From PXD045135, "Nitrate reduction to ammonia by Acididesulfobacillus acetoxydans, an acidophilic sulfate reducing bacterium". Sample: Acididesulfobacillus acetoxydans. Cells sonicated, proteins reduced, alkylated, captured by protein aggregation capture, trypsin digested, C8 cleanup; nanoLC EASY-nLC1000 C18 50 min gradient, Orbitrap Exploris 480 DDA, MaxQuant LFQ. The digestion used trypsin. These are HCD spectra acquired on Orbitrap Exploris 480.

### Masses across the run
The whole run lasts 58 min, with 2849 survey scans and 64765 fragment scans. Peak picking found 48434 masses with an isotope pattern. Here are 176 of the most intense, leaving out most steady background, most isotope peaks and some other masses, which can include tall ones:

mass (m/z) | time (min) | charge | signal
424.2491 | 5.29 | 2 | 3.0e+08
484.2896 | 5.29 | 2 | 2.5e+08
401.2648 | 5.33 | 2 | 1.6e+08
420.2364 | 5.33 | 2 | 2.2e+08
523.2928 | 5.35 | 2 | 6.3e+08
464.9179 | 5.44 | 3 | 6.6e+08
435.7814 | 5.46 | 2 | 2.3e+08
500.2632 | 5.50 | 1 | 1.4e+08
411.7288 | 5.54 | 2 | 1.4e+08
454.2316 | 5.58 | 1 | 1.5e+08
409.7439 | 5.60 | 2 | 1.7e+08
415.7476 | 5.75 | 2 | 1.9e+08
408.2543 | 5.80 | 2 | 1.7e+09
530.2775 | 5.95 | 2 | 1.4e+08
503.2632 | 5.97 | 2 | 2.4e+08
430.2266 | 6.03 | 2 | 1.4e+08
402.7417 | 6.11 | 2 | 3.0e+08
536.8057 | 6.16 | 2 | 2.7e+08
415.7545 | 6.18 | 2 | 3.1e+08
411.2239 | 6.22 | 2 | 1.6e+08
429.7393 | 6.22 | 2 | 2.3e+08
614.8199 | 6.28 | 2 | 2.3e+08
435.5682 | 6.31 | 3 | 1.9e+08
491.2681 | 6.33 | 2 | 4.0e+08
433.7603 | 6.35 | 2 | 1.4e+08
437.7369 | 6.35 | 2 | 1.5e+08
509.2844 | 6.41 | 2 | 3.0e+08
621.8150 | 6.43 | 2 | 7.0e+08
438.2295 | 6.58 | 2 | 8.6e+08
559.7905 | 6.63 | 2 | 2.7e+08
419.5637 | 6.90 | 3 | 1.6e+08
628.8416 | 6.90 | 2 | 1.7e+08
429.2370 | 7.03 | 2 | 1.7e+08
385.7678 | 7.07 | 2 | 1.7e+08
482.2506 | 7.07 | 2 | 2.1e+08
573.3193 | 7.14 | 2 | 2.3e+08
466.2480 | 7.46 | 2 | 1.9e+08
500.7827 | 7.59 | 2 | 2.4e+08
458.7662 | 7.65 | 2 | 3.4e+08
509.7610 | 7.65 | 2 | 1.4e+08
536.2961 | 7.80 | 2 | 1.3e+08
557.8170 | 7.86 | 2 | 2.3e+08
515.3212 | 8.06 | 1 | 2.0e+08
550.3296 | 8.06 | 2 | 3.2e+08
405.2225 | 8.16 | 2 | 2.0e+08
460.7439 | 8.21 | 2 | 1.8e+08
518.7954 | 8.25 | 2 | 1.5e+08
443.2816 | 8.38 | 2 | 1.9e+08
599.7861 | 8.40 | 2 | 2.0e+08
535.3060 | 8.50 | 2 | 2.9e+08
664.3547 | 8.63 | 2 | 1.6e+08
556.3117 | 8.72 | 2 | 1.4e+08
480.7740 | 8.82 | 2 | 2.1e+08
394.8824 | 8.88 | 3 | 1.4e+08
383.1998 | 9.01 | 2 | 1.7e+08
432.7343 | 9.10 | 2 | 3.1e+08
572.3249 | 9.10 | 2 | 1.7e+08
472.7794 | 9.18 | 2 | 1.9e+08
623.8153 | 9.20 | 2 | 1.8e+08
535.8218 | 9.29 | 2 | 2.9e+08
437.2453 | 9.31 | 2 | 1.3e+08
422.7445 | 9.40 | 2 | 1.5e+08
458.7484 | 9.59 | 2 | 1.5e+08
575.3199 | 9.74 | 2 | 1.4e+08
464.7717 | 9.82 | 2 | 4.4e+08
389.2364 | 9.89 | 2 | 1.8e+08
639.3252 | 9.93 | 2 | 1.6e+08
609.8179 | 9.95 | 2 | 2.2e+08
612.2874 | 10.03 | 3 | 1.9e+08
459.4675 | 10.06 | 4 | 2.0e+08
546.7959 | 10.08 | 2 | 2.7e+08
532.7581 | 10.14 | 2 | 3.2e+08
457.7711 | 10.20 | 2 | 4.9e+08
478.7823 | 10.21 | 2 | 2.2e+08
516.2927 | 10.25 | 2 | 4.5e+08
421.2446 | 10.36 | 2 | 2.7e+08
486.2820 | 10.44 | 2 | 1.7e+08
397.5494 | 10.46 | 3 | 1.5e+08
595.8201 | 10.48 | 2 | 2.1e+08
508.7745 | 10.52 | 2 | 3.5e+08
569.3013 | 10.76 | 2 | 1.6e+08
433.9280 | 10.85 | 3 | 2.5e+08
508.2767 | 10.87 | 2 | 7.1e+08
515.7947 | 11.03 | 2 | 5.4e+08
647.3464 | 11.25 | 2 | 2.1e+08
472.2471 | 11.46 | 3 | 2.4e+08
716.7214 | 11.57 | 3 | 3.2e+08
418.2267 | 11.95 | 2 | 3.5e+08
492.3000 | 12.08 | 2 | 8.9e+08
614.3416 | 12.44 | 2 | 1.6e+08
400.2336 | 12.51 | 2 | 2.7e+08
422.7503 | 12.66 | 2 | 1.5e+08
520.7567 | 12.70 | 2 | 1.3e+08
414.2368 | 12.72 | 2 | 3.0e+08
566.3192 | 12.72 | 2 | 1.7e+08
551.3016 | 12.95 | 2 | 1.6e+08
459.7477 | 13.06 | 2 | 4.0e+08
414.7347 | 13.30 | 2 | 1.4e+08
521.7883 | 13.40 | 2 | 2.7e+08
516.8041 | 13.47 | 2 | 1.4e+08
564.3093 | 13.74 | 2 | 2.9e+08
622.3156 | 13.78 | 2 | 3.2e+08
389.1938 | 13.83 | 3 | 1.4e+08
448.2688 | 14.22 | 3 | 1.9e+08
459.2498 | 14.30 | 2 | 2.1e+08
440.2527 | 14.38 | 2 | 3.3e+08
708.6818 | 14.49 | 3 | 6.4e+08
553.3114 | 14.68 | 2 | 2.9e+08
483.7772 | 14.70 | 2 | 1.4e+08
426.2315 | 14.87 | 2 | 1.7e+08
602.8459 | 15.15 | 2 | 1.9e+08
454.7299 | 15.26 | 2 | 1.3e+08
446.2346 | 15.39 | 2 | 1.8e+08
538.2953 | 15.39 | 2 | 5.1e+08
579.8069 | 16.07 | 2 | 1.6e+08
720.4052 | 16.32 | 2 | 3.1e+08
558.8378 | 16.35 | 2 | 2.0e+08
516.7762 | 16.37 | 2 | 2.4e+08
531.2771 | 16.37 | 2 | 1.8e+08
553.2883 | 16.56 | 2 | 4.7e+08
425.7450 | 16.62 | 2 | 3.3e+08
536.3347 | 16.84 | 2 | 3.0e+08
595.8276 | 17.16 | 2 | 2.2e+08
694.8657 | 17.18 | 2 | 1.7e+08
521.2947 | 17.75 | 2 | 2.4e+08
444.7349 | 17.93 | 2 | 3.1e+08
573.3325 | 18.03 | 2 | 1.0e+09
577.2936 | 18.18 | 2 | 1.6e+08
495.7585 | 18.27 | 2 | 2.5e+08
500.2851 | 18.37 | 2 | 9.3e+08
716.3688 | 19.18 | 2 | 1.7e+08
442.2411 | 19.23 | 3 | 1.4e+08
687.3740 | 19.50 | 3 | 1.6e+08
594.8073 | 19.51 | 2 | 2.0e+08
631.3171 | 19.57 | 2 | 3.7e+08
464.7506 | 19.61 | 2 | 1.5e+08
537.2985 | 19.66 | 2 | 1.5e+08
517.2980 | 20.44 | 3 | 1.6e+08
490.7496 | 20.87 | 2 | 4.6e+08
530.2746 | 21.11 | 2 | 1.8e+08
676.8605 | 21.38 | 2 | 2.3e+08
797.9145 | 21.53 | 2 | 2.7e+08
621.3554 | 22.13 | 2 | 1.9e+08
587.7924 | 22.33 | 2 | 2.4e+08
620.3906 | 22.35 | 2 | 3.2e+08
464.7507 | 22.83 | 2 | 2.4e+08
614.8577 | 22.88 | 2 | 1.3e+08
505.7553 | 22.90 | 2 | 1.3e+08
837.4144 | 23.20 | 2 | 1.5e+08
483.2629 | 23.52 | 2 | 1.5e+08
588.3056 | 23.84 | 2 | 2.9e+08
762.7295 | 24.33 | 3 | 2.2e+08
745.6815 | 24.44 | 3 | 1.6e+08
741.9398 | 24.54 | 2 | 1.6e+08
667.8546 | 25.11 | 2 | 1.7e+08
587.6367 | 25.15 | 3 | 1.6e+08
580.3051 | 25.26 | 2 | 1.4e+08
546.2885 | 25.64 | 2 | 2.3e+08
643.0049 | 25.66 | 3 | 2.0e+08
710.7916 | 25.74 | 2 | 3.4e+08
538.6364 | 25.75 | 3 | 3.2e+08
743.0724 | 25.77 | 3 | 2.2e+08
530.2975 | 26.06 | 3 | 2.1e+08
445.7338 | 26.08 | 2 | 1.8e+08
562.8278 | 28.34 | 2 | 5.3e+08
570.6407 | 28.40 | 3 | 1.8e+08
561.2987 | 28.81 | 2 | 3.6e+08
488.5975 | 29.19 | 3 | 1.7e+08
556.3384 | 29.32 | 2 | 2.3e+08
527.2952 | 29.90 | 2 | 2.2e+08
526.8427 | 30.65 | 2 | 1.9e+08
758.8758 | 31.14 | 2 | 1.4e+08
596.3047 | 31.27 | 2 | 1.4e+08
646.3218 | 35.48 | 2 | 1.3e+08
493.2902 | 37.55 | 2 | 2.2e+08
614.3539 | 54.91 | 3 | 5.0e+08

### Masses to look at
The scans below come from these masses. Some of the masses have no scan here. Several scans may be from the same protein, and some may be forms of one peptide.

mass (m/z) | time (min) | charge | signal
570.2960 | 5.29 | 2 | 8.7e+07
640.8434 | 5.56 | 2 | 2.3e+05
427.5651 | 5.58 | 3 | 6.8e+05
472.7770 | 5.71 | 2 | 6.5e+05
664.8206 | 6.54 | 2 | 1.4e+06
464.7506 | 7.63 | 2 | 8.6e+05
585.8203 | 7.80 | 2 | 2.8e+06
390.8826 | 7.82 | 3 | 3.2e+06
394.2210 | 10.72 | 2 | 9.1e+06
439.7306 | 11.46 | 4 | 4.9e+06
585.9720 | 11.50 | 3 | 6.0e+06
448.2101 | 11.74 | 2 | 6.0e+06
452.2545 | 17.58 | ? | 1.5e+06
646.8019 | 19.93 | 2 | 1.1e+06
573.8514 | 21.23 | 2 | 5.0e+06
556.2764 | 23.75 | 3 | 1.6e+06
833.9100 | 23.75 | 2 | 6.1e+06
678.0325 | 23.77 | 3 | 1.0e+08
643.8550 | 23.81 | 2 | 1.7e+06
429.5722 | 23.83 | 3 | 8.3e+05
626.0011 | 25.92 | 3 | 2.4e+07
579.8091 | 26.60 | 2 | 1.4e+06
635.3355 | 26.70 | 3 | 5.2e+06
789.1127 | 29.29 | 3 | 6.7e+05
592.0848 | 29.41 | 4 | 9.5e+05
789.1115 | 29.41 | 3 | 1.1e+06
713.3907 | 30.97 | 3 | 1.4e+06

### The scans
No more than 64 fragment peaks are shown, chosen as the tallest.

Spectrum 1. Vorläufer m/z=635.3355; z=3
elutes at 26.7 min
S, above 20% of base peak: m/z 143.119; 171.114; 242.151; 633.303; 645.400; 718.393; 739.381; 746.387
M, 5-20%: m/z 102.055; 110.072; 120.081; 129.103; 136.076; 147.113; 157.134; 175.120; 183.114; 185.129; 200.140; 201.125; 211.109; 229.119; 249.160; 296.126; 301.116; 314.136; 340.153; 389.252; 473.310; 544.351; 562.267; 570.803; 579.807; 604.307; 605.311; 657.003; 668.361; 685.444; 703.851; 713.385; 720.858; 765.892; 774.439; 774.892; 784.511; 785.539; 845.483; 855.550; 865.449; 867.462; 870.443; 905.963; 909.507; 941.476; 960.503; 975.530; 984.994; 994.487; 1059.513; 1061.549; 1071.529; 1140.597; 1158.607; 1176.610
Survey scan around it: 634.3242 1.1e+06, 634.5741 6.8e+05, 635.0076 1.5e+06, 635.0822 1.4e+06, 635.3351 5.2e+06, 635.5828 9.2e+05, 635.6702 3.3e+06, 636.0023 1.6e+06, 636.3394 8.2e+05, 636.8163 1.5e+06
Best hit: RFEEALPTDAETAAAALK
ID confidence: very high
From: Small ribosomal subunit protein bS20 (rpsT, A0A8S0W616)
Fragment annotation:
746.387,b6
633.303,b5
718.393,a6
645.400,y7
579.807,y12++
960.503,y10
129.103,y1-H2O
774.439,y8
870.443,b17-H2O++
314.136,int(PTD)
845.483,y9
562.267,b4
1158.607,y12
1061.549,y11
544.351,y6
102.055,imm. E
147.113,y1
1059.513,b9
473.310,y5
120.081,imm. F
296.126,int(PTD-H2O)
605.311,a5
570.803,y12-H2O++
1140.597,y12-H2O
865.449,y17-H2O++

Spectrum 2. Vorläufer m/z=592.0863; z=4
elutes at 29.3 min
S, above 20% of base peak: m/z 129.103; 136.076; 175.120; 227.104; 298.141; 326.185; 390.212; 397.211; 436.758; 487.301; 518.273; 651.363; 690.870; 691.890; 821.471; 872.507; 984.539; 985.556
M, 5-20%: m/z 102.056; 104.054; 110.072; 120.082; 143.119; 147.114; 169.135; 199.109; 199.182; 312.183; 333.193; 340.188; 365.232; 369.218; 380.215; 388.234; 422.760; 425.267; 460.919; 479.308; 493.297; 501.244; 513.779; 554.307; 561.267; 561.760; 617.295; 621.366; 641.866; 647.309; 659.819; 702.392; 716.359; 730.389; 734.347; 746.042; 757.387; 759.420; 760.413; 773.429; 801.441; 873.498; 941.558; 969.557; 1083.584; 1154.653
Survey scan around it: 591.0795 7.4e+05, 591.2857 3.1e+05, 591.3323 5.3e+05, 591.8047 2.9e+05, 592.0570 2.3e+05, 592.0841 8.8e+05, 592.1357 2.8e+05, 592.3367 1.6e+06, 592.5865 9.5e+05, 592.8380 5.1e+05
Best hit: VKHPAPELLPEAVYGLPELHR
ID confidence: very high
From: N-acetyl-gamma-glutamyl-phosphate reductase (argC, A0A8S0Y235)
Fragment annotation:
651.363,y5
326.185,y5++
984.539,y8
821.471,y7
298.141,int(APE)
690.870,y12++
872.507,b8
227.104,int(PE)
136.076,imm. Y
436.758,b8++
175.120,y1
397.211,int(PEAV)
199.109,int(PE-CO)
425.267,y3
641.866,b12++
759.420,b7
493.297,b9++
617.295,int(PEAVYG)
554.307,y4
110.072,imm. H
1083.584,y9
340.188,int(PEL)
1154.653,y10
102.056,imm. E
621.366,int(PAPELL)
365.232,b3
312.183,y2
380.215,b7++
801.441,b15++
460.919,y12+++

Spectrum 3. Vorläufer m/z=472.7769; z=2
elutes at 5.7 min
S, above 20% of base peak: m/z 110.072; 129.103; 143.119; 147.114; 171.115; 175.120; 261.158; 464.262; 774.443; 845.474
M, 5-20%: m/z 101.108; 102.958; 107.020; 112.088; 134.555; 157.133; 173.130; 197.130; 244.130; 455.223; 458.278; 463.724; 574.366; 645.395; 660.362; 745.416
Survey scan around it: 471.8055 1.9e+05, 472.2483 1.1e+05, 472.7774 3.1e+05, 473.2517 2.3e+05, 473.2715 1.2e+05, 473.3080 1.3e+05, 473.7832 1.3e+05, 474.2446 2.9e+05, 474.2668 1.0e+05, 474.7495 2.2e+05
Best hit: VAEALKADK
ID confidence: very high
From: Acetylglutamate kinase (argB, A0A8S0XVE9)
Fragment annotation:
129.103,y1-H2O
143.119,a2
845.474,y8
147.114,y1
774.443,y7
171.115,b2
464.262,prec-NH3++
645.395,y6
574.366,y5
244.130,y2-H2O
101.108,imm. K

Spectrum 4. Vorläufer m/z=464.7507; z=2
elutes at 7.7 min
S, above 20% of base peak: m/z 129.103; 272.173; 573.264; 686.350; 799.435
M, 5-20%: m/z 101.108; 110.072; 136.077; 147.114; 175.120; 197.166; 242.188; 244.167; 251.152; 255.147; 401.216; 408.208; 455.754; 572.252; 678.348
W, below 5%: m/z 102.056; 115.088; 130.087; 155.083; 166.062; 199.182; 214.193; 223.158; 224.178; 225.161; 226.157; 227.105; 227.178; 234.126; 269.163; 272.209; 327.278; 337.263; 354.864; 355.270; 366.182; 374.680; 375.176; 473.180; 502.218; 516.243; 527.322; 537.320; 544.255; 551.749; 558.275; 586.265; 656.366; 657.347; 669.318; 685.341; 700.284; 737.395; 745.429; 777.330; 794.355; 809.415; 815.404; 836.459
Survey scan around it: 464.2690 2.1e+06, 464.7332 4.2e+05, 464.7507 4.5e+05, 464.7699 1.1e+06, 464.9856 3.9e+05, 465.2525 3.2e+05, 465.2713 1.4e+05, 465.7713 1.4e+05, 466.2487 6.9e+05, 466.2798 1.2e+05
Best hit: IHDGYVPK
ID confidence: high
From: 3-methyl-2-oxobutanoate hydroxymethyltransferase (DEACI_0739, A0A8S0W6R3)
Fragment annotation:
129.103,y1-H2O
244.167,y2
408.208,y7++
110.072,imm. H
101.108,imm. K
678.348,y6
136.077,imm. Y
251.152,b2
147.114,y1
685.341,b6
586.265,b5
226.157,y2-H2O
366.182,b3
130.087,y1-NH3
815.404,y7
223.158,a2
Likely co-fragmented peptide: KILGDEPR, charge 2, m/z 464.27; its peaks: y1 175.120, b2 242.188, y2 272.173, b3 355.270, y3 401.216, y4 516.243, b5 527.322, y5 573.264, b6 656.366, y6 686.350, y7 799.435

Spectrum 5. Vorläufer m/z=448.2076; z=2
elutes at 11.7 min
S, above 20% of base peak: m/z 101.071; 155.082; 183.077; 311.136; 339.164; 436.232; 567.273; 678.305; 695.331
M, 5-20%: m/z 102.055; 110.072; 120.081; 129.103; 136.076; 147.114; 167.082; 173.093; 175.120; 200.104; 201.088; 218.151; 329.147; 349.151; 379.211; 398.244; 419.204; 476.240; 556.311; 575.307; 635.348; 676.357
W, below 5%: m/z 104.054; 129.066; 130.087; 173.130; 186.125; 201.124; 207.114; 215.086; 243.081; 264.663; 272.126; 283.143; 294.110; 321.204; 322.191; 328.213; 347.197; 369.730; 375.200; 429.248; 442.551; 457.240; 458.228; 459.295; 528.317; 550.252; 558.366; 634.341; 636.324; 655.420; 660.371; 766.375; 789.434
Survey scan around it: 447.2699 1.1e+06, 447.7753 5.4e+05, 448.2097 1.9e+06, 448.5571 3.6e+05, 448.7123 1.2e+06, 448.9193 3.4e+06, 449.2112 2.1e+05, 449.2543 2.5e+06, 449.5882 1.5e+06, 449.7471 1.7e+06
Best hit: EAQMGGFR
ID confidence: high
From: 3-methyl-2-oxobutanoate hydroxymethyltransferase (DEACI_0739, A0A8S0W6R3)
Fragment annotation:
436.232,y4
567.273,y5
311.136,b3-H2O
101.071,imm. Q
695.331,y6
678.305,y6-NH3
183.077,b2-H2O
173.093,a2
175.120,y1
379.211,y3
200.104,int(AQ)
102.055,a1
419.204,y4-NH3
329.147,b3
120.081,imm. F
201.088,b2
766.375,y7
322.191,y2
550.252,y5-NH3
104.054,imm. M

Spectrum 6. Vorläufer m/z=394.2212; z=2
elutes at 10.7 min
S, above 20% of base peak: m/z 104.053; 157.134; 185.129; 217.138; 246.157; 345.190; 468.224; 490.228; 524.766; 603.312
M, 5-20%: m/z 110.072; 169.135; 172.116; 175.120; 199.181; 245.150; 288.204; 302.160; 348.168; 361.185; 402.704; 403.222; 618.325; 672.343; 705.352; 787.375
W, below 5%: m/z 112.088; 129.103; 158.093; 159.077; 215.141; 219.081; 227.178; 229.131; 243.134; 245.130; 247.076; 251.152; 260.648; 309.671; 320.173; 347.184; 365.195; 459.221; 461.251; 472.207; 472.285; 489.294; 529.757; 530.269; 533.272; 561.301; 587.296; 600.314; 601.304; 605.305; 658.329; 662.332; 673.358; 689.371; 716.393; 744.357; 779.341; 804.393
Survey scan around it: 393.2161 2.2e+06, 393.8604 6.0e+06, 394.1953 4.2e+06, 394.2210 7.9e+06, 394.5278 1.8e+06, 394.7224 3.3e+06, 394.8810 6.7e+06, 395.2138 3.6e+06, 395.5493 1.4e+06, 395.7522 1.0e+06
Best hit: ALIEDAR
ID confidence: very high
From: 3-methyl-2-oxobutanoate hydroxymethyltransferase (DEACI_0739, A0A8S0W6R3)
Fragment annotation:
603.312,y5
157.134,a2
490.228,y4
246.157,y2
185.129,b2
175.120,y1
361.185,y3
302.160,y5++
199.181,int(LI-CO)
716.393,y6
112.088,imm. R-NH3
158.093,y1-NH3
215.141,int(IE-CO)
243.134,int(IE)
227.178,int(LI)
229.131,y2-NH3
Likely co-fragmented peptide: QVHLSGGTDLR, charge 3, m/z 394.88; its peaks: y2 288.204, b3 365.195, y5 561.301, y6 618.325, y7 705.352

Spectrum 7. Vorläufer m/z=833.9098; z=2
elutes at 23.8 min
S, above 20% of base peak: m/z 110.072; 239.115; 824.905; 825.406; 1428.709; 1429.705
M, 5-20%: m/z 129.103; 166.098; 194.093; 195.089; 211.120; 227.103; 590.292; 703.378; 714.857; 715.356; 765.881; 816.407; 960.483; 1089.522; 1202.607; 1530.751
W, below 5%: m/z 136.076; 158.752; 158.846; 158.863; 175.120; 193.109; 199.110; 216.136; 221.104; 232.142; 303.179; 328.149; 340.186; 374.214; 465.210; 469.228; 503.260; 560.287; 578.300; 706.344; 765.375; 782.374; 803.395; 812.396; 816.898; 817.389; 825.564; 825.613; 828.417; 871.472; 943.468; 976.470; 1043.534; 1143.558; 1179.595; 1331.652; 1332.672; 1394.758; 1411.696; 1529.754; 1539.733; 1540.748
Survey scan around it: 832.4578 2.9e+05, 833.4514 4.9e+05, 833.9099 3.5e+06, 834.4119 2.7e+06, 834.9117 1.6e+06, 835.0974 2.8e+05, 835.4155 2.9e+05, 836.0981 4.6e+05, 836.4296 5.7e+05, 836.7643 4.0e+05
Best hit: HTPEIEQELSEAAGR
ID confidence: very high
From: N-acetyl-gamma-glutamyl-phosphate reductase (argC, A0A8S0Y235)
Fragment annotation:
239.115,b2
825.406,prec-H2O++ isotope
1429.705,y13 isotope
1428.709,y13
824.905,prec-H2O++
110.072,imm. H
715.356,y13++ isotope
714.857,y13++
211.120,a2
1089.522,y10
1202.607,y11
960.483,y9
590.292,y6
227.103,int(PE)
765.881,y14++ isotope
1530.751,y14 isotope
703.378,y7
374.214,y4
1529.754,y14
765.375,y14++
1331.652,y12
175.120,y1
199.110,int(TP)
303.179,y3
221.104,b2-H2O
817.389,b7-H2O
340.186,int(PEI)
232.142,y2
465.210,b4
578.300,b5
503.260,y5
560.287,b5-H2O
706.344,y13-NH3++

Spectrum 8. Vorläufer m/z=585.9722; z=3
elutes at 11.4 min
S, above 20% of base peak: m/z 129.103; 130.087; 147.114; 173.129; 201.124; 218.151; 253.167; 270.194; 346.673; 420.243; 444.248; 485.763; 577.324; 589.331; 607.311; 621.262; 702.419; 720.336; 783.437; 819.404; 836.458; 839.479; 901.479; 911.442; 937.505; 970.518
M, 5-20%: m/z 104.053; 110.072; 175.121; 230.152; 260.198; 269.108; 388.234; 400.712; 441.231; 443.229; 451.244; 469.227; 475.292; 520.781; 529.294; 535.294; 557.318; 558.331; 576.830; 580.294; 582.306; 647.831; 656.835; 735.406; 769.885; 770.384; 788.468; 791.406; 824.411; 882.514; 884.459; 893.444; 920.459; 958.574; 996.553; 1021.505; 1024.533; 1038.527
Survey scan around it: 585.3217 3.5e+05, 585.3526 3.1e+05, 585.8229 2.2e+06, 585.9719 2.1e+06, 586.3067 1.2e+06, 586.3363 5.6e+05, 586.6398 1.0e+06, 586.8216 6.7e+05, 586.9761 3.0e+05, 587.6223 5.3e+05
Best hit: AYRDDVVTTKYPEAK
ID confidence: very high
From: 3-methyl-2-oxobutanoate hydroxymethyltransferase (DEACI_0739, A0A8S0W6R3)
Fragment annotation:
720.336,b6
129.103,y1-H2O
201.124,y2-NH3
621.262,b5
444.248,y4
819.404,b7
147.114,y1
218.151,y2
607.311,y5
937.505,y8
130.087,y1-NH3
836.458,y7
735.406,y6
1021.505,b9
920.459,b8
791.406,a7
580.294,prec-NH3+++
647.831,b11-H2O++
656.835,b11++
770.384,b13++ isotope
769.885,b13++
Likely co-fragmented peptide: TVMHINSQIK, charge 2, m/z 585.82; its peaks: y2 260.198, b4 469.227, y4 475.292, y5 589.331, y6 702.419, y7 839.479, b8 911.442, y8 970.518, b9 1024.533

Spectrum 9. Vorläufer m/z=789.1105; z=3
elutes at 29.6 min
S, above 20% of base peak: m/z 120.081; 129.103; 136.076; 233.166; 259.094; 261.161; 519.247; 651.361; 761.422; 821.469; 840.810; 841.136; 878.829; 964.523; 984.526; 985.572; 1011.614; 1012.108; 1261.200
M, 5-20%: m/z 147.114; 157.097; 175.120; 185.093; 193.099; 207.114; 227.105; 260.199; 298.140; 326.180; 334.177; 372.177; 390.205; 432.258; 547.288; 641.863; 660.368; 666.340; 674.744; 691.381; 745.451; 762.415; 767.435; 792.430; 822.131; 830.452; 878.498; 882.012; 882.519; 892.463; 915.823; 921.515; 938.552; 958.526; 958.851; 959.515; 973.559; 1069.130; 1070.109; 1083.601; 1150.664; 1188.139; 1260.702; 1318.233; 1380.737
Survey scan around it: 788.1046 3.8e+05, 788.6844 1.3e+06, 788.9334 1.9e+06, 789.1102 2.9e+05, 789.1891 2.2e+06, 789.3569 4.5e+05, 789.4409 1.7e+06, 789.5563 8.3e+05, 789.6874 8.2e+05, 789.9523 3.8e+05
The same neutral mass as scan 2, at another charge and at about the same time. Recurring here: that scan's b12++, y1, y5, y5++, y7, y8 and y9.
Best hit: VKHPAPELLPEAVYGLPELHR
ID confidence: high
From: N-acetyl-gamma-glutamyl-phosphate reductase (argC, A0A8S0Y235)
Fragment annotation:
136.076,imm. Y
651.361,y5
984.526,y8
821.469,y7
1380.737,y12
1083.601,y9
175.120,y1
641.863,b12++
792.430,b15-H2O++
326.180,y5++
Likely co-fragmented peptide: FIEEIGYYDPTKRPEVLKIDEEKVLK, charge 4, m/z 788.68; its peaks: y1 147.114, y2 260.199, b2 261.161, b3 390.205, b4 519.247, y6 745.451, y8 973.559

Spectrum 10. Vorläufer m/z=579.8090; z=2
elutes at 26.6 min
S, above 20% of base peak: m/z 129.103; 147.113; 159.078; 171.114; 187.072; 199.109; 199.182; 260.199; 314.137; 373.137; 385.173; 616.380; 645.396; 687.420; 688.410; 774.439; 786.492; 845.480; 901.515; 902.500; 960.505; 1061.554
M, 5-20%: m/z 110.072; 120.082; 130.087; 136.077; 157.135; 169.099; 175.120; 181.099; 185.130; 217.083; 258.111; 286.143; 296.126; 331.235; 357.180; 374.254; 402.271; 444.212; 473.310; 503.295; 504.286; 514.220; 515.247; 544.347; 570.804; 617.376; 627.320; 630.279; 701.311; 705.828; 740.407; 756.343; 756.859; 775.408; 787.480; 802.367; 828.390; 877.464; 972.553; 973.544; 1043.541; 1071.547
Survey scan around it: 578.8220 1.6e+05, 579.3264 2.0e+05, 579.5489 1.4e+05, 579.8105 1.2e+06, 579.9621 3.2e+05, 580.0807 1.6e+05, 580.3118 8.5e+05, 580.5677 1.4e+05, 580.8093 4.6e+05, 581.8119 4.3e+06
Against scan 1, the neutral mass is about 745.38 Da lighter. Recurring here: that scan's y1, y5, y6, y7, y8, y9, y10 and y11. Shifted by that mass: scan 1's b9 to 314.137 (b3 here).
Best hit: PTDAETAAAALK
ID confidence: very high
From: Small ribosomal subunit protein bS20 (rpsT, A0A8S0W616)
Fragment annotation:
960.505,y10
1061.554,y11
171.114,a2
187.072,int(DA)
129.103,y1-H2O
645.396,y7
199.109,b2
845.480,y9
774.439,y8
314.137,b3
159.078,int(DA-CO)
147.113,y1
385.173,b4
260.199,y2
514.220,b5
544.347,y6
331.235,y3
473.310,y5
402.271,y4
296.126,b3-H2O
130.087,y1-NH3
157.135,int(AL-CO)
185.130,int(AL)
1043.541,y11-H2O
357.180,a4
181.099,b2-H2O
570.804,prec-H2O++
286.143,a3
217.083,int(TD)

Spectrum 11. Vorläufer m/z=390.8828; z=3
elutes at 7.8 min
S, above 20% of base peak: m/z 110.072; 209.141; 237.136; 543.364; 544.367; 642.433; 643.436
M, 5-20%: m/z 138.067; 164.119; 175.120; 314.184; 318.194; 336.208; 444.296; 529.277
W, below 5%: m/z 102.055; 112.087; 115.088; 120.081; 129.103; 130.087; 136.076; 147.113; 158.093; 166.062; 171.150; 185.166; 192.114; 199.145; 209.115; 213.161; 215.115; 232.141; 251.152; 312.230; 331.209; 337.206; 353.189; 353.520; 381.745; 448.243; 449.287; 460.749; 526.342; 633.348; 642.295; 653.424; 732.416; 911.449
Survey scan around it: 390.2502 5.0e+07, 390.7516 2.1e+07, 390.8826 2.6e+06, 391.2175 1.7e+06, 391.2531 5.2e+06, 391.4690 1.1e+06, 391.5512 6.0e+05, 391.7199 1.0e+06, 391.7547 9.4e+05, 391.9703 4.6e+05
Best hit: LHRPEVYEK
ID confidence: very high
From: N-acetyl-gamma-glutamyl-phosphate reductase (argC, A0A8S0Y235)
Fragment annotation:
110.072,imm. H
529.277,y8++
129.103,y1-H2O
353.520,y8+++ isotope
136.076,imm. Y
147.113,y1
353.189,y8+++
130.087,y1-NH3
112.087,imm. R-NH3
732.416,b6
460.749,y7++
102.055,imm. E
448.243,b7++
633.348,b5
251.152,b2
Likely co-fragmented peptide: HVVIVGR, charge 2, m/z 390.25; its peaks: y1 175.120, y2 232.141, b2 237.136, y3 331.209, y4 444.296, b4 449.287, y5 543.364, y6 642.433

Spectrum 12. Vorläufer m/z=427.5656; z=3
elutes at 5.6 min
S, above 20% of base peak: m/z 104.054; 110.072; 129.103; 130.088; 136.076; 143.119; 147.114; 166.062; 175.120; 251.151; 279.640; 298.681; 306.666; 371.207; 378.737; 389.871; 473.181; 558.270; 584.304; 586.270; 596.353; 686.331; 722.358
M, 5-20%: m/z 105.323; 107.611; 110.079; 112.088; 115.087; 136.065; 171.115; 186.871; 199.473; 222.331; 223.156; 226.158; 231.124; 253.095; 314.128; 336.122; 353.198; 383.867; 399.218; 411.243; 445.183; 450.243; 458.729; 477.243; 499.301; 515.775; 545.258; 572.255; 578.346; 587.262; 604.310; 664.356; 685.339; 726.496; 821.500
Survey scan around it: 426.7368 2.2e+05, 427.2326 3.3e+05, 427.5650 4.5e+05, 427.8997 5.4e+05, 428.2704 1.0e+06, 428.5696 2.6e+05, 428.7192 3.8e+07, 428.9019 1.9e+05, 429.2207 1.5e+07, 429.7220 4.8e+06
Against scan 4, the neutral mass is about 352.19 Da heavier. The peaks in common include scan 4's b2, b5, b6 and y1. Moved by the same mass, divided by the ion's charge: scan 4's y2 to 596.353 (y5 here), y7++ to 584.304 (y10++ here).
Best hit: IHDGYVPKHSK
ID confidence: very high
From: 3-methyl-2-oxobutanoate hydroxymethyltransferase (DEACI_0739, A0A8S0W6R3)
Fragment annotation:
596.353,y5
110.072,imm. H
129.103,y1-H2O
389.871,y10+++
298.681,y5++
586.270,b5
136.076,imm. Y
251.151,b2
473.181,int(HDGY)
371.207,y3
584.304,y10++
558.270,a5
147.114,y1
130.088,y1-NH3
253.095,int(HD)
226.158,int(PK)
578.346,y5-H2O
336.122,int(DGY)
499.301,y4
685.339,b6
515.775,y9++
223.156,a2
353.198,y3-H2O

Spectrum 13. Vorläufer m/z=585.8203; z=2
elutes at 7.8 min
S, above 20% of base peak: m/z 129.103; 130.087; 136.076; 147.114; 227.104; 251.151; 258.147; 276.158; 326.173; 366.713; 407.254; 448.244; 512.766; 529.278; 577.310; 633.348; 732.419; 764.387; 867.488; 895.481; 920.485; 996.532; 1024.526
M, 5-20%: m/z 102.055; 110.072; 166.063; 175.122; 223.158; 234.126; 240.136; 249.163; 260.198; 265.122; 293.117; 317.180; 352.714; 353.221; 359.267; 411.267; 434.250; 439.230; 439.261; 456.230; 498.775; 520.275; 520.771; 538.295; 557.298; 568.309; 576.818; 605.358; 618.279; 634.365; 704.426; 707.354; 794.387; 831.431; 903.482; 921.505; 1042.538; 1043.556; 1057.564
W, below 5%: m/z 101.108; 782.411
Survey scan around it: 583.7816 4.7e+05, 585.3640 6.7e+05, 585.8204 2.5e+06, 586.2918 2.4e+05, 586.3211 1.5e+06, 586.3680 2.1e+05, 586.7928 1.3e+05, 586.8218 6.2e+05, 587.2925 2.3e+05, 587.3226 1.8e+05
Same neutral mass as scan 11, in a different charge state and at about the same time. The peaks in common include that scan's b2, b5, b6, b7++, y1 and y8++.
Best hit: LHRPEVYEK
ID confidence: very high
From: N-acetyl-gamma-glutamyl-phosphate reductase (argC, A0A8S0Y235)
Fragment annotation:
1024.526,b8
895.481,b7
147.114,y1
732.419,b6
326.173,int(PEV)
129.103,y1-H2O
136.076,imm. Y
130.087,y1-NH3
258.147,y2-H2O
633.348,b5
512.766,b8++
867.488,a7
529.278,y8++
996.532,a8
276.158,y2
227.104,int(PE)
407.254,b3
764.387,y6
577.310,prec-NH3++
920.485,y7
251.151,b2
448.244,b7++
366.713,b6++
102.055,imm. E
576.818,prec-H2O++
704.426,a6
538.295,y4
110.072,imm. H
317.180,b5++
293.117,int(YE)
605.358,a5
223.158,a2
265.122,int(YE-CO)
520.275,y4-H2O
618.279,int(PEVYE)
101.108,imm. K

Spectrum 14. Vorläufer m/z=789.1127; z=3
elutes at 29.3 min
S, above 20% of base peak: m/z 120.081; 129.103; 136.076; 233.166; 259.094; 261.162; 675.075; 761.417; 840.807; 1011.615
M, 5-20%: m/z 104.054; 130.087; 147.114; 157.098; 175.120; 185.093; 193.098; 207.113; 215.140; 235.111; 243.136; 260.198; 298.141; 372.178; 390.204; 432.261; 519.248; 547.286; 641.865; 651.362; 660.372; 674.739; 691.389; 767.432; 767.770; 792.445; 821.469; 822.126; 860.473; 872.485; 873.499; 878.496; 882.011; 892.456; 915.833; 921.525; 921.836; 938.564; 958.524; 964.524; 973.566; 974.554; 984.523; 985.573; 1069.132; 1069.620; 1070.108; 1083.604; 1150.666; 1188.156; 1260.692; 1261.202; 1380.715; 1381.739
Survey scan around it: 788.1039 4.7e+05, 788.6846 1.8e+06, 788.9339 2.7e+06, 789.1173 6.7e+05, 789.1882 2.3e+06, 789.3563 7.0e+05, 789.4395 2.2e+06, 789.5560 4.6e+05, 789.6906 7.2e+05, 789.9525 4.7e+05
The same neutral mass as scan 2, at another charge and at about the same time. The peaks in common include scan 2's b12++, y1, y5, y7, y8 and y9.
Best hit: VKHPAPELLPEAVYGLPELHR
ID confidence: high
From: N-acetyl-gamma-glutamyl-phosphate reductase (argC, A0A8S0Y235)
Fragment annotation:
136.076,imm. Y
984.523,y8
651.362,y5
985.573,b9
821.469,y7
792.445,b15-H2O++
1380.715,y12
175.120,y1
1083.604,y9
641.865,b12++
691.389,b13++
872.485,b8

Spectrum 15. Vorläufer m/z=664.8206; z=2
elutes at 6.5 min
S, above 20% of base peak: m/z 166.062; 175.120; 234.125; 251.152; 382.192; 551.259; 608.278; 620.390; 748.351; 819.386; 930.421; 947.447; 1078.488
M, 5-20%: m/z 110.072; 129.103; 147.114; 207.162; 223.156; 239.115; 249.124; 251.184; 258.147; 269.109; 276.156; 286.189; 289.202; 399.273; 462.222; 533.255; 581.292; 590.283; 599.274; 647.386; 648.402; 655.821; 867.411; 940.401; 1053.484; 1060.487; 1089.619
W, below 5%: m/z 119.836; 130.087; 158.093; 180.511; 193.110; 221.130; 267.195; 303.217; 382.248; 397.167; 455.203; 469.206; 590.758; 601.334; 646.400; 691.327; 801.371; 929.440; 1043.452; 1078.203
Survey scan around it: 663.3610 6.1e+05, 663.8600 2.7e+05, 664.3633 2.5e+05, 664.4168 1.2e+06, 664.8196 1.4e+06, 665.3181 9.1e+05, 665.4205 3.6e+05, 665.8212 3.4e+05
Best hit: IHMQAGTGAGEEK
ID confidence: very high
From: Cytochrome C biogenesis protein transmembrane region (DEACI_0224, A0A8S0WHU2)
Fragment annotation:
1078.488,y11
251.152,b2
608.278,y12++
819.386,y9
382.192,b3
947.447,y10
748.351,y8
930.421,y10-NH3
223.156,a2
110.072,imm. H
129.103,y1-H2O
590.283,y6
269.109,int(HM)
462.222,y4
258.147,y2-H2O
276.156,y2
533.255,y5
1060.487,y11-H2O
581.292,b5
1053.484,b11
147.114,y1
599.274,y12-H2O++
867.411,b9
691.327,y7
801.371,y9-H2O
397.167,int(HMQ)
130.087,y1-NH3
929.440,y10-H2O

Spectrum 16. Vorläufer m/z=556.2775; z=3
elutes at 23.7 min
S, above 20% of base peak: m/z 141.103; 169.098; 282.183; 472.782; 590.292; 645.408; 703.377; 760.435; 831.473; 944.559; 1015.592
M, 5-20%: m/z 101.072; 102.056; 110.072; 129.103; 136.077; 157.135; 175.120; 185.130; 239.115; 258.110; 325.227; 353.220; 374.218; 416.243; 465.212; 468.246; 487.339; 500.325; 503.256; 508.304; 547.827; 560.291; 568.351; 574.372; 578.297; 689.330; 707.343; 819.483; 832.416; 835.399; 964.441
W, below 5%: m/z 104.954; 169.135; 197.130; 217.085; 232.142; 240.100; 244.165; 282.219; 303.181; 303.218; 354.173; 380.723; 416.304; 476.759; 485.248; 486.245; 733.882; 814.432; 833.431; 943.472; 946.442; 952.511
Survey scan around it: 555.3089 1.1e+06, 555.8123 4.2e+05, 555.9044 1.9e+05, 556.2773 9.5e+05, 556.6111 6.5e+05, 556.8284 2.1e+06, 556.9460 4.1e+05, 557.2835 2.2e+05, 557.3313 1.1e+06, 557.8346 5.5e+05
The same neutral mass as scan 7, at another charge and at about the same time. The peaks in common include that scan's b5, y1, y2, y3, y4, y5, y6 and y7.
Best hit: HTPEIEQELSEAAGR
ID confidence: very high
From: N-acetyl-gamma-glutamyl-phosphate reductase (argC, A0A8S0Y235)
Fragment annotation:
590.292,y6
703.377,y7
102.056,imm. E
374.218,y4
964.441,b8
175.120,y1
578.297,b5
707.343,b6
832.416,y8
465.212,b4
503.256,y5
835.399,b7
239.115,b2
110.072,imm. H
689.330,b6-H2O
560.291,b5-H2O
101.072,imm. Q
303.181,y3
354.173,b6++
232.142,y2
485.248,y5-H2O

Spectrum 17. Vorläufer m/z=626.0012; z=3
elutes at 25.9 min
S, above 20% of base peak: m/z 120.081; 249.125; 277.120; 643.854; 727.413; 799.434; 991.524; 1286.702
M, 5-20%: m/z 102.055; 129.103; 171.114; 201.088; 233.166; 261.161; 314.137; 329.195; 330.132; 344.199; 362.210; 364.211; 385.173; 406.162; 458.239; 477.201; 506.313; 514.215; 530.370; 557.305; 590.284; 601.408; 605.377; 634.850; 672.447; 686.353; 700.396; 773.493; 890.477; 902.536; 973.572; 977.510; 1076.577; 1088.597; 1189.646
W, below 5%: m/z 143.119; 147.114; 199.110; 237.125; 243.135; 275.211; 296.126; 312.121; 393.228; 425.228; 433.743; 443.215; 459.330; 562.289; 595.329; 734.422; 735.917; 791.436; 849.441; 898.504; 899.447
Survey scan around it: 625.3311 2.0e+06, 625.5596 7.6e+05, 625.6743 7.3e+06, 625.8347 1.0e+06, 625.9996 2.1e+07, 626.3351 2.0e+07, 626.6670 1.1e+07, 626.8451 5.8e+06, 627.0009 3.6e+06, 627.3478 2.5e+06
Best hit: FEEALPTDAETAAAALKK
ID confidence: very high
From: Small ribosomal subunit protein bS20 (rpsT, A0A8S0W616)
Fragment annotation:
643.854,y13++
120.081,imm. F
249.125,a2
277.120,b2
1286.702,y13
700.396,y14++
773.493,y8
201.088,int(EA)
477.201,b4
902.536,y9
1088.597,y11
406.162,b3
634.850,y13-H2O++
672.447,y7
129.103,y1-H2O
1189.646,y12
330.132,int(EEA)
973.572,y10
601.408,y6
590.284,b5
314.137,int(PTD)
514.215,int(PTDAE)
102.055,imm. E
530.370,y5
171.114,int(PT-CO)
385.173,int(PTDA)
735.917,y15++
275.211,y2
199.110,int(PT)
562.289,a5
791.436,y16-H2O++
595.329,y12++
443.215,int(EEAL)
296.126,int(PTD-H2O)
147.114,y1
312.121,int(EEA-H2O)
459.330,y4
Likely co-fragmented peptide: AIHALVEDQVLEVEPGR, charge 3, m/z 625.67; its peaks: y3 329.195, b4 393.228, y4 458.239, b5 506.313, y5 557.305, b6 605.377, y6 686.353, b7 734.422, y7 799.434, y8 898.504, b9 977.510, b10 1076.577

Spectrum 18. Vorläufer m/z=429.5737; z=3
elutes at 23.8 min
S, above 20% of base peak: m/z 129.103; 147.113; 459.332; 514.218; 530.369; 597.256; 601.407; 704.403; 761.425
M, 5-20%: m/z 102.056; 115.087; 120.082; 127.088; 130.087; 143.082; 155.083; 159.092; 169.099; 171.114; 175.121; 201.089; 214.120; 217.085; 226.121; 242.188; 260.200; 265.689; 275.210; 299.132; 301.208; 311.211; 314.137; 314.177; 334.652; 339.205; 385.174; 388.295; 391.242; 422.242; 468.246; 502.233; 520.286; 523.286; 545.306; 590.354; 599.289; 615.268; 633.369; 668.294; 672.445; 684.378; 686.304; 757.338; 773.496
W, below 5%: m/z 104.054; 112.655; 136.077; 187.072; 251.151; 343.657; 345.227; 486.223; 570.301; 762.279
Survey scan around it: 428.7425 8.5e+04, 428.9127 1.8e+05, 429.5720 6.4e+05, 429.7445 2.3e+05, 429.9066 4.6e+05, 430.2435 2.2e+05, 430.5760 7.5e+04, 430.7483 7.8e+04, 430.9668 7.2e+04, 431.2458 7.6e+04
Against scan 10, the neutral mass is about 128.10 Da heavier. Shared peaks include that scan's b3, b4, b5 and y1. Moved by the same mass: scan 10's y2 to 388.295 (y3 here), y3 to 459.332 (y4 here), y4 to 530.369 (y5 here), y5 to 601.407 (y6 here), y6 to 672.445 (y7 here).
Best hit: PTDAETAAAALKK
ID confidence: very high
From: Small ribosomal subunit protein bS20 (rpsT, A0A8S0W616)
Fragment annotation:
129.103,y1-H2O
530.369,y5
601.407,y6
147.113,y1
597.256,b6-H2O
459.332,y4
514.218,b5
275.210,y2
615.268,b6
672.445,y7
385.174,b4
130.087,y1-NH3
773.496,y8
314.137,b3
668.294,b7-H2O
686.304,b7
388.295,y3
301.208,y6++
242.188,int(LK)
102.056,imm. E
143.082,int(AA)
115.087,int(AA-CO)
217.085,int(TD)
265.689,y5++
171.114,a2
201.089,int(AE)
757.338,b8
214.120,int(AAA)
187.072,int(DA)
486.223,a5

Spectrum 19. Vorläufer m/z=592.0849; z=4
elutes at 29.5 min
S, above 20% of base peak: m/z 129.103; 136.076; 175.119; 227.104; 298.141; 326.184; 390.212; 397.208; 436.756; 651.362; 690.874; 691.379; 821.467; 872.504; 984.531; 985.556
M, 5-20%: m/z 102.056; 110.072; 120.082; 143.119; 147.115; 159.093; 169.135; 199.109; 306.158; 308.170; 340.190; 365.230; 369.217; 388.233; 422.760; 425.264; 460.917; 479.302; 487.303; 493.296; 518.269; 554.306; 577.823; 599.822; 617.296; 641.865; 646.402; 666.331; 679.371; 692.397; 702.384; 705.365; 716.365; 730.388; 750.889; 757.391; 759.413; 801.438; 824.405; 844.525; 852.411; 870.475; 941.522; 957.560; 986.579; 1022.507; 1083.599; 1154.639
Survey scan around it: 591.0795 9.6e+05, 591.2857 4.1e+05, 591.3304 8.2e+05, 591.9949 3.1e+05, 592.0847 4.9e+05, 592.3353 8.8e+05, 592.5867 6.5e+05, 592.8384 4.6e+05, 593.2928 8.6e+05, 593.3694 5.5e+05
Same neutral mass as scan 9, in a different charge state and at about the same time. The peaks in common include that scan's b12++, y1, y5, y5++, y7, y8 and y9.
Best hit: VKHPAPELLPEAVYGLPELHR
ID confidence: very high
From: N-acetyl-gamma-glutamyl-phosphate reductase (argC, A0A8S0Y235)
Fragment annotation:
651.362,y5
326.184,y5++
984.531,y8
298.141,int(APE)
227.104,int(PE)
821.467,y7
872.504,b8
136.076,imm. Y
436.756,b8++
691.379,y12++ isotope
690.874,y12++
175.119,y1
397.208,int(PEAV)
199.109,int(PE-CO)
617.296,int(PEAVYG)
102.056,imm. E
759.413,b7
493.296,b9++
425.264,y3
1154.639,y10
340.190,int(PEL)
110.072,imm. H
641.865,b12++
460.917,y12+++
1083.599,y9
554.306,y4
306.158,int(HPA)
679.371,int(PELLPE)
577.823,y10++
365.230,b3
801.438,b15++

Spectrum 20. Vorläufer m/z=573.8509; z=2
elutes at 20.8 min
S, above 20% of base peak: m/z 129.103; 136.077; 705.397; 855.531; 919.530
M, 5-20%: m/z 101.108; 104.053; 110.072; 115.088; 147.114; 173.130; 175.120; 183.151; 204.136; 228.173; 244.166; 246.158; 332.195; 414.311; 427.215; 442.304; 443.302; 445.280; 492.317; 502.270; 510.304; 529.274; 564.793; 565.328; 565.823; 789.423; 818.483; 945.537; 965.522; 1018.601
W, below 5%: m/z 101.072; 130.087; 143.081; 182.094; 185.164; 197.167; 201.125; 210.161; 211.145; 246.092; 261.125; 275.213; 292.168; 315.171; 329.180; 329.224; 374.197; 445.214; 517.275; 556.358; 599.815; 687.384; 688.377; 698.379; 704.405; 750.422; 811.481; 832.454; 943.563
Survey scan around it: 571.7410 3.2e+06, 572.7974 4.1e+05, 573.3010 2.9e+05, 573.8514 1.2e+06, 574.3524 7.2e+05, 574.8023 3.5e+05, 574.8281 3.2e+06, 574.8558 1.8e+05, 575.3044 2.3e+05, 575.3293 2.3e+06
Best hit: KVTIPYLQGK
ID confidence: very high
From: 3-methyl-2-oxobutanoate hydroxymethyltransferase (DEACI_0739, A0A8S0W6R3)
Fragment annotation:
129.103,y1-H2O
705.397,y6
919.530,y8
136.077,imm. Y
1018.601,y9
147.114,y1
818.483,y7
332.195,y3
204.136,y2
445.280,y4
414.311,a4
173.130,int(VT-CO)
502.270,int(PYLQ)
442.304,b4
228.173,b2
101.108,a1
688.377,y6-NH3
261.125,int(PY)
130.087,y1-NH3
201.125,int(VT)
329.224,b3
101.072,imm. Q
211.145,b2-NH3
210.161,b2-H2O
315.171,y3-NH3
943.563,b8

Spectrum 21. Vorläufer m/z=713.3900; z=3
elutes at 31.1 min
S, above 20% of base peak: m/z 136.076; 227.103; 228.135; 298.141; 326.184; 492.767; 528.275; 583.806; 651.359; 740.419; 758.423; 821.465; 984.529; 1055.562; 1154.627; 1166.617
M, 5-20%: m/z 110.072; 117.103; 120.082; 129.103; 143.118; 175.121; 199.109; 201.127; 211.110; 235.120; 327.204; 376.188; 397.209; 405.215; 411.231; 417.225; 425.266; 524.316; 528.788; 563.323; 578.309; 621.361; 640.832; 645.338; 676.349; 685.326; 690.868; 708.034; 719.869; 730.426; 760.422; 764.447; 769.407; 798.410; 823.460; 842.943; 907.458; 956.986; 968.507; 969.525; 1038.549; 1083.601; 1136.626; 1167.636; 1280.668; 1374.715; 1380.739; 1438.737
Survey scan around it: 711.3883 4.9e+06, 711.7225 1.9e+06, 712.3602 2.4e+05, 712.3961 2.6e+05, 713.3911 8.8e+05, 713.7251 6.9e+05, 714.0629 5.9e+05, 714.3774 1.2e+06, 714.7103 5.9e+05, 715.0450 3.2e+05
Compared with scan 9, this peptide measures about 227.16 Da lighter. The peaks in common include scan 9's y1, y5, y5++, y7, y9 and y12. Moved by the same mass, divided by the ion's charge: scan 9's b12++ to 528.275 (b10++ here).
Best hit: HPAPELLPEAVYGLPELHR
ID confidence: very high
From: N-acetyl-gamma-glutamyl-phosphate reductase (argC, A0A8S0Y235)
Fragment annotation:
651.359,y5
821.465,y7
984.529,b9
758.423,b7
298.141,int(APE)
136.076,imm. Y
1055.562,b10
1154.627,b11
227.103,int(PE)
492.767,b9++
528.275,b10++
326.184,y5++
740.419,b7-H2O
645.338,b6
1083.601,y9
175.121,y1
1380.739,y12
235.120,b2
764.447,y6
199.109,int(PE-CO)
110.072,imm. H
411.231,y7++
1136.626,b11-H2O
730.426,a7
425.266,y3
690.868,y12++
1374.715,b13
397.209,int(PEAV)
621.361,int(PAPELL)
Likely co-fragmented peptide: VQVEFVSANPTGLLHMGNAR, charge 3, m/z 714.04; its peaks: b2 228.135, b3 327.204, y4 417.225, y6 685.326, y7 798.410, y11 1166.617, y12 1280.668, y14 1438.737

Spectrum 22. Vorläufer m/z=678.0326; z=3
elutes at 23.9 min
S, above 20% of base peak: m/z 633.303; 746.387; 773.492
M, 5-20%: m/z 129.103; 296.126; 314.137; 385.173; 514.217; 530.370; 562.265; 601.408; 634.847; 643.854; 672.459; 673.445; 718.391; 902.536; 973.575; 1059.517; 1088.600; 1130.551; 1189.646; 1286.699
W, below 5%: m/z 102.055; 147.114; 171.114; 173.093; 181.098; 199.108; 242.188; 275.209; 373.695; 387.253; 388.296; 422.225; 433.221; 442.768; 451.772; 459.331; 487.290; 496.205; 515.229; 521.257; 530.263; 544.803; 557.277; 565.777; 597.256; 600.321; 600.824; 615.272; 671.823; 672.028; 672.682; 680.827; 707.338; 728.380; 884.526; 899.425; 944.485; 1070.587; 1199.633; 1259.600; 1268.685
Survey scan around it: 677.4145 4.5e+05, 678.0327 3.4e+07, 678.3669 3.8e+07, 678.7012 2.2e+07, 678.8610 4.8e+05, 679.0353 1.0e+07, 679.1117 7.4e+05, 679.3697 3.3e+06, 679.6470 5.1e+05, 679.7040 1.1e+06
Against scan 1, this peptide measures about 128.09 Da heavier. Recurring here: that scan's b4, b5, b6, b9 and y1. Shifted by that mass: scan 1's y5 to 601.408 (y6 here), y7 to 773.492 (y8 here), y8 to 902.536 (y9 here), y9 to 973.575 (y10 here), y10 to 1088.600 (y11 here).
Best hit: RFEEALPTDAETAAAALKK
ID confidence: very high
From: Small ribosomal subunit protein bS20 (rpsT, A0A8S0W616)
Fragment annotation:
746.387,b6
633.303,b5
773.492,y8
643.854,y13++
314.137,int(PTD)
718.391,a6
902.536,y9
601.408,y6
1059.517,b9
1088.600,y11
296.126,int(PTD-H2O)
129.103,y1-H2O
1189.646,y12
1286.699,y13
530.370,y5
973.575,y10
514.217,int(PTDAE)
385.173,int(PTDA)
634.847,y13-H2O++
562.265,b4
1130.551,b10
944.485,b8
672.028,prec-H2O+++
275.209,y2
459.331,y4
199.108,int(PT)
171.114,int(PT-CO)
1259.600,b11
147.114,y1
102.055,imm. E
565.777,b10++
387.253,y8++
707.338,b13-H2O++
530.263,b9++
388.296,y3
544.803,y11++
1268.685,y13-H2O
442.768,y9-H2O++
487.290,y10++
521.257,b9-H2O++
373.695,b6++
884.526,y9-H2O
451.772,y9++
1070.587,y11-H2O
242.188,int(LK)
680.827,b12++
671.823,b12-H2O++
422.225,b7++
728.380,b6-H2O
173.093,int(TA)
433.221,b3
181.098,int(PT-H2O)

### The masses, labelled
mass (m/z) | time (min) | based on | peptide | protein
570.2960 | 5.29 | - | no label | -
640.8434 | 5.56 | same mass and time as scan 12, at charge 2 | IHDGYVPKHSK | 3-methyl-2-oxobutanoate hydroxymethyltransferase (A0A8S0W6R3)
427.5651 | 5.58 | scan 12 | IHDGYVPKHSK | 3-methyl-2-oxobutanoate hydroxymethyltransferase (A0A8S0W6R3)
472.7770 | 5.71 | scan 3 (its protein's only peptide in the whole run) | VAEALKADK | argB (rests on one peptide)
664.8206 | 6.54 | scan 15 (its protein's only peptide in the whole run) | IHMQAGTGAGEEK | Cytochrome C biogenesis protein transmembrane region (A0A8S0WHU2) (rests on one peptide)
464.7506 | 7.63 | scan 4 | IHDGYVPK | 3-methyl-2-oxobutanoate hydroxymethyltransferase (A0A8S0W6R3)
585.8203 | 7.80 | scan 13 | LHRPEVYEK | argC
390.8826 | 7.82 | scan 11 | LHRPEVYEK | argC
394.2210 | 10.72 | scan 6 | ALIEDAR | 3-methyl-2-oxobutanoate hydroxymethyltransferase (A0A8S0W6R3)
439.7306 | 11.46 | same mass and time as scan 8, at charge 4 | AYRDDVVTTKYPEAK | 3-methyl-2-oxobutanoate hydroxymethyltransferase (A0A8S0W6R3)
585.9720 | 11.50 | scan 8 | AYRDDVVTTKYPEAK | 3-methyl-2-oxobutanoate hydroxymethyltransferase (A0A8S0W6R3)
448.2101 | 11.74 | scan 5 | EAQMGGFR | 3-methyl-2-oxobutanoate hydroxymethyltransferase (A0A8S0W6R3)
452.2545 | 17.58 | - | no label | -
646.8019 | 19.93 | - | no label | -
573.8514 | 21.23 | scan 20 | KVTIPYLQGK | 3-methyl-2-oxobutanoate hydroxymethyltransferase (A0A8S0W6R3)
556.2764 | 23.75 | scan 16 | HTPEIEQELSEAAGR | argC
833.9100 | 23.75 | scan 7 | HTPEIEQELSEAAGR | argC
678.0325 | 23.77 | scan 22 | RFEEALPTDAETAAAALKK | rpsT
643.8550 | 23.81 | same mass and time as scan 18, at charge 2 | PTDAETAAAALKK | rpsT
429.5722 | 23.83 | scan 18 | PTDAETAAAALKK | rpsT
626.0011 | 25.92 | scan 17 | FEEALPTDAETAAAALKK | rpsT
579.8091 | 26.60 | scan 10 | PTDAETAAAALK | rpsT
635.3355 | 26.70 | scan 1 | RFEEALPTDAETAAAALK | rpsT
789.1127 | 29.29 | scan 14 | VKHPAPELLPEAVYGLPELHR | argC
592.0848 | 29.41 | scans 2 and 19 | VKHPAPELLPEAVYGLPELHR | argC
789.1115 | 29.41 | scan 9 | VKHPAPELLPEAVYGLPELHR | argC
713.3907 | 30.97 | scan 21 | HPAPELLPEAVYGLPELHR | argC

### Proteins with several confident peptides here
- Scans 1, 10, 17, 18 and 22: 5 peptides of Small ribosomal subunit protein bS20 (rpsT, A0A8S0W616). These scans cover residues 34-52 of its 90 residues.
- Scans 2, 7, 9, 11, 13, 14, 16, 19 and 21: 4 peptides of N-acetyl-gamma-glutamyl-phosphate reductase (argC, A0A8S0Y235). These scans cover residues 100-108, 112-132 and 207-221 of its 342 residues.
- Scans 4, 5, 6, 8, 12 and 20: 6 peptides of 3-methyl-2-oxobutanoate hydroxymethyltransferase (DEACI_0739, A0A8S0W6R3). These scans cover residues 8-17, 151-158, 169-175, 228-238 and 253-267 of its 285 residues.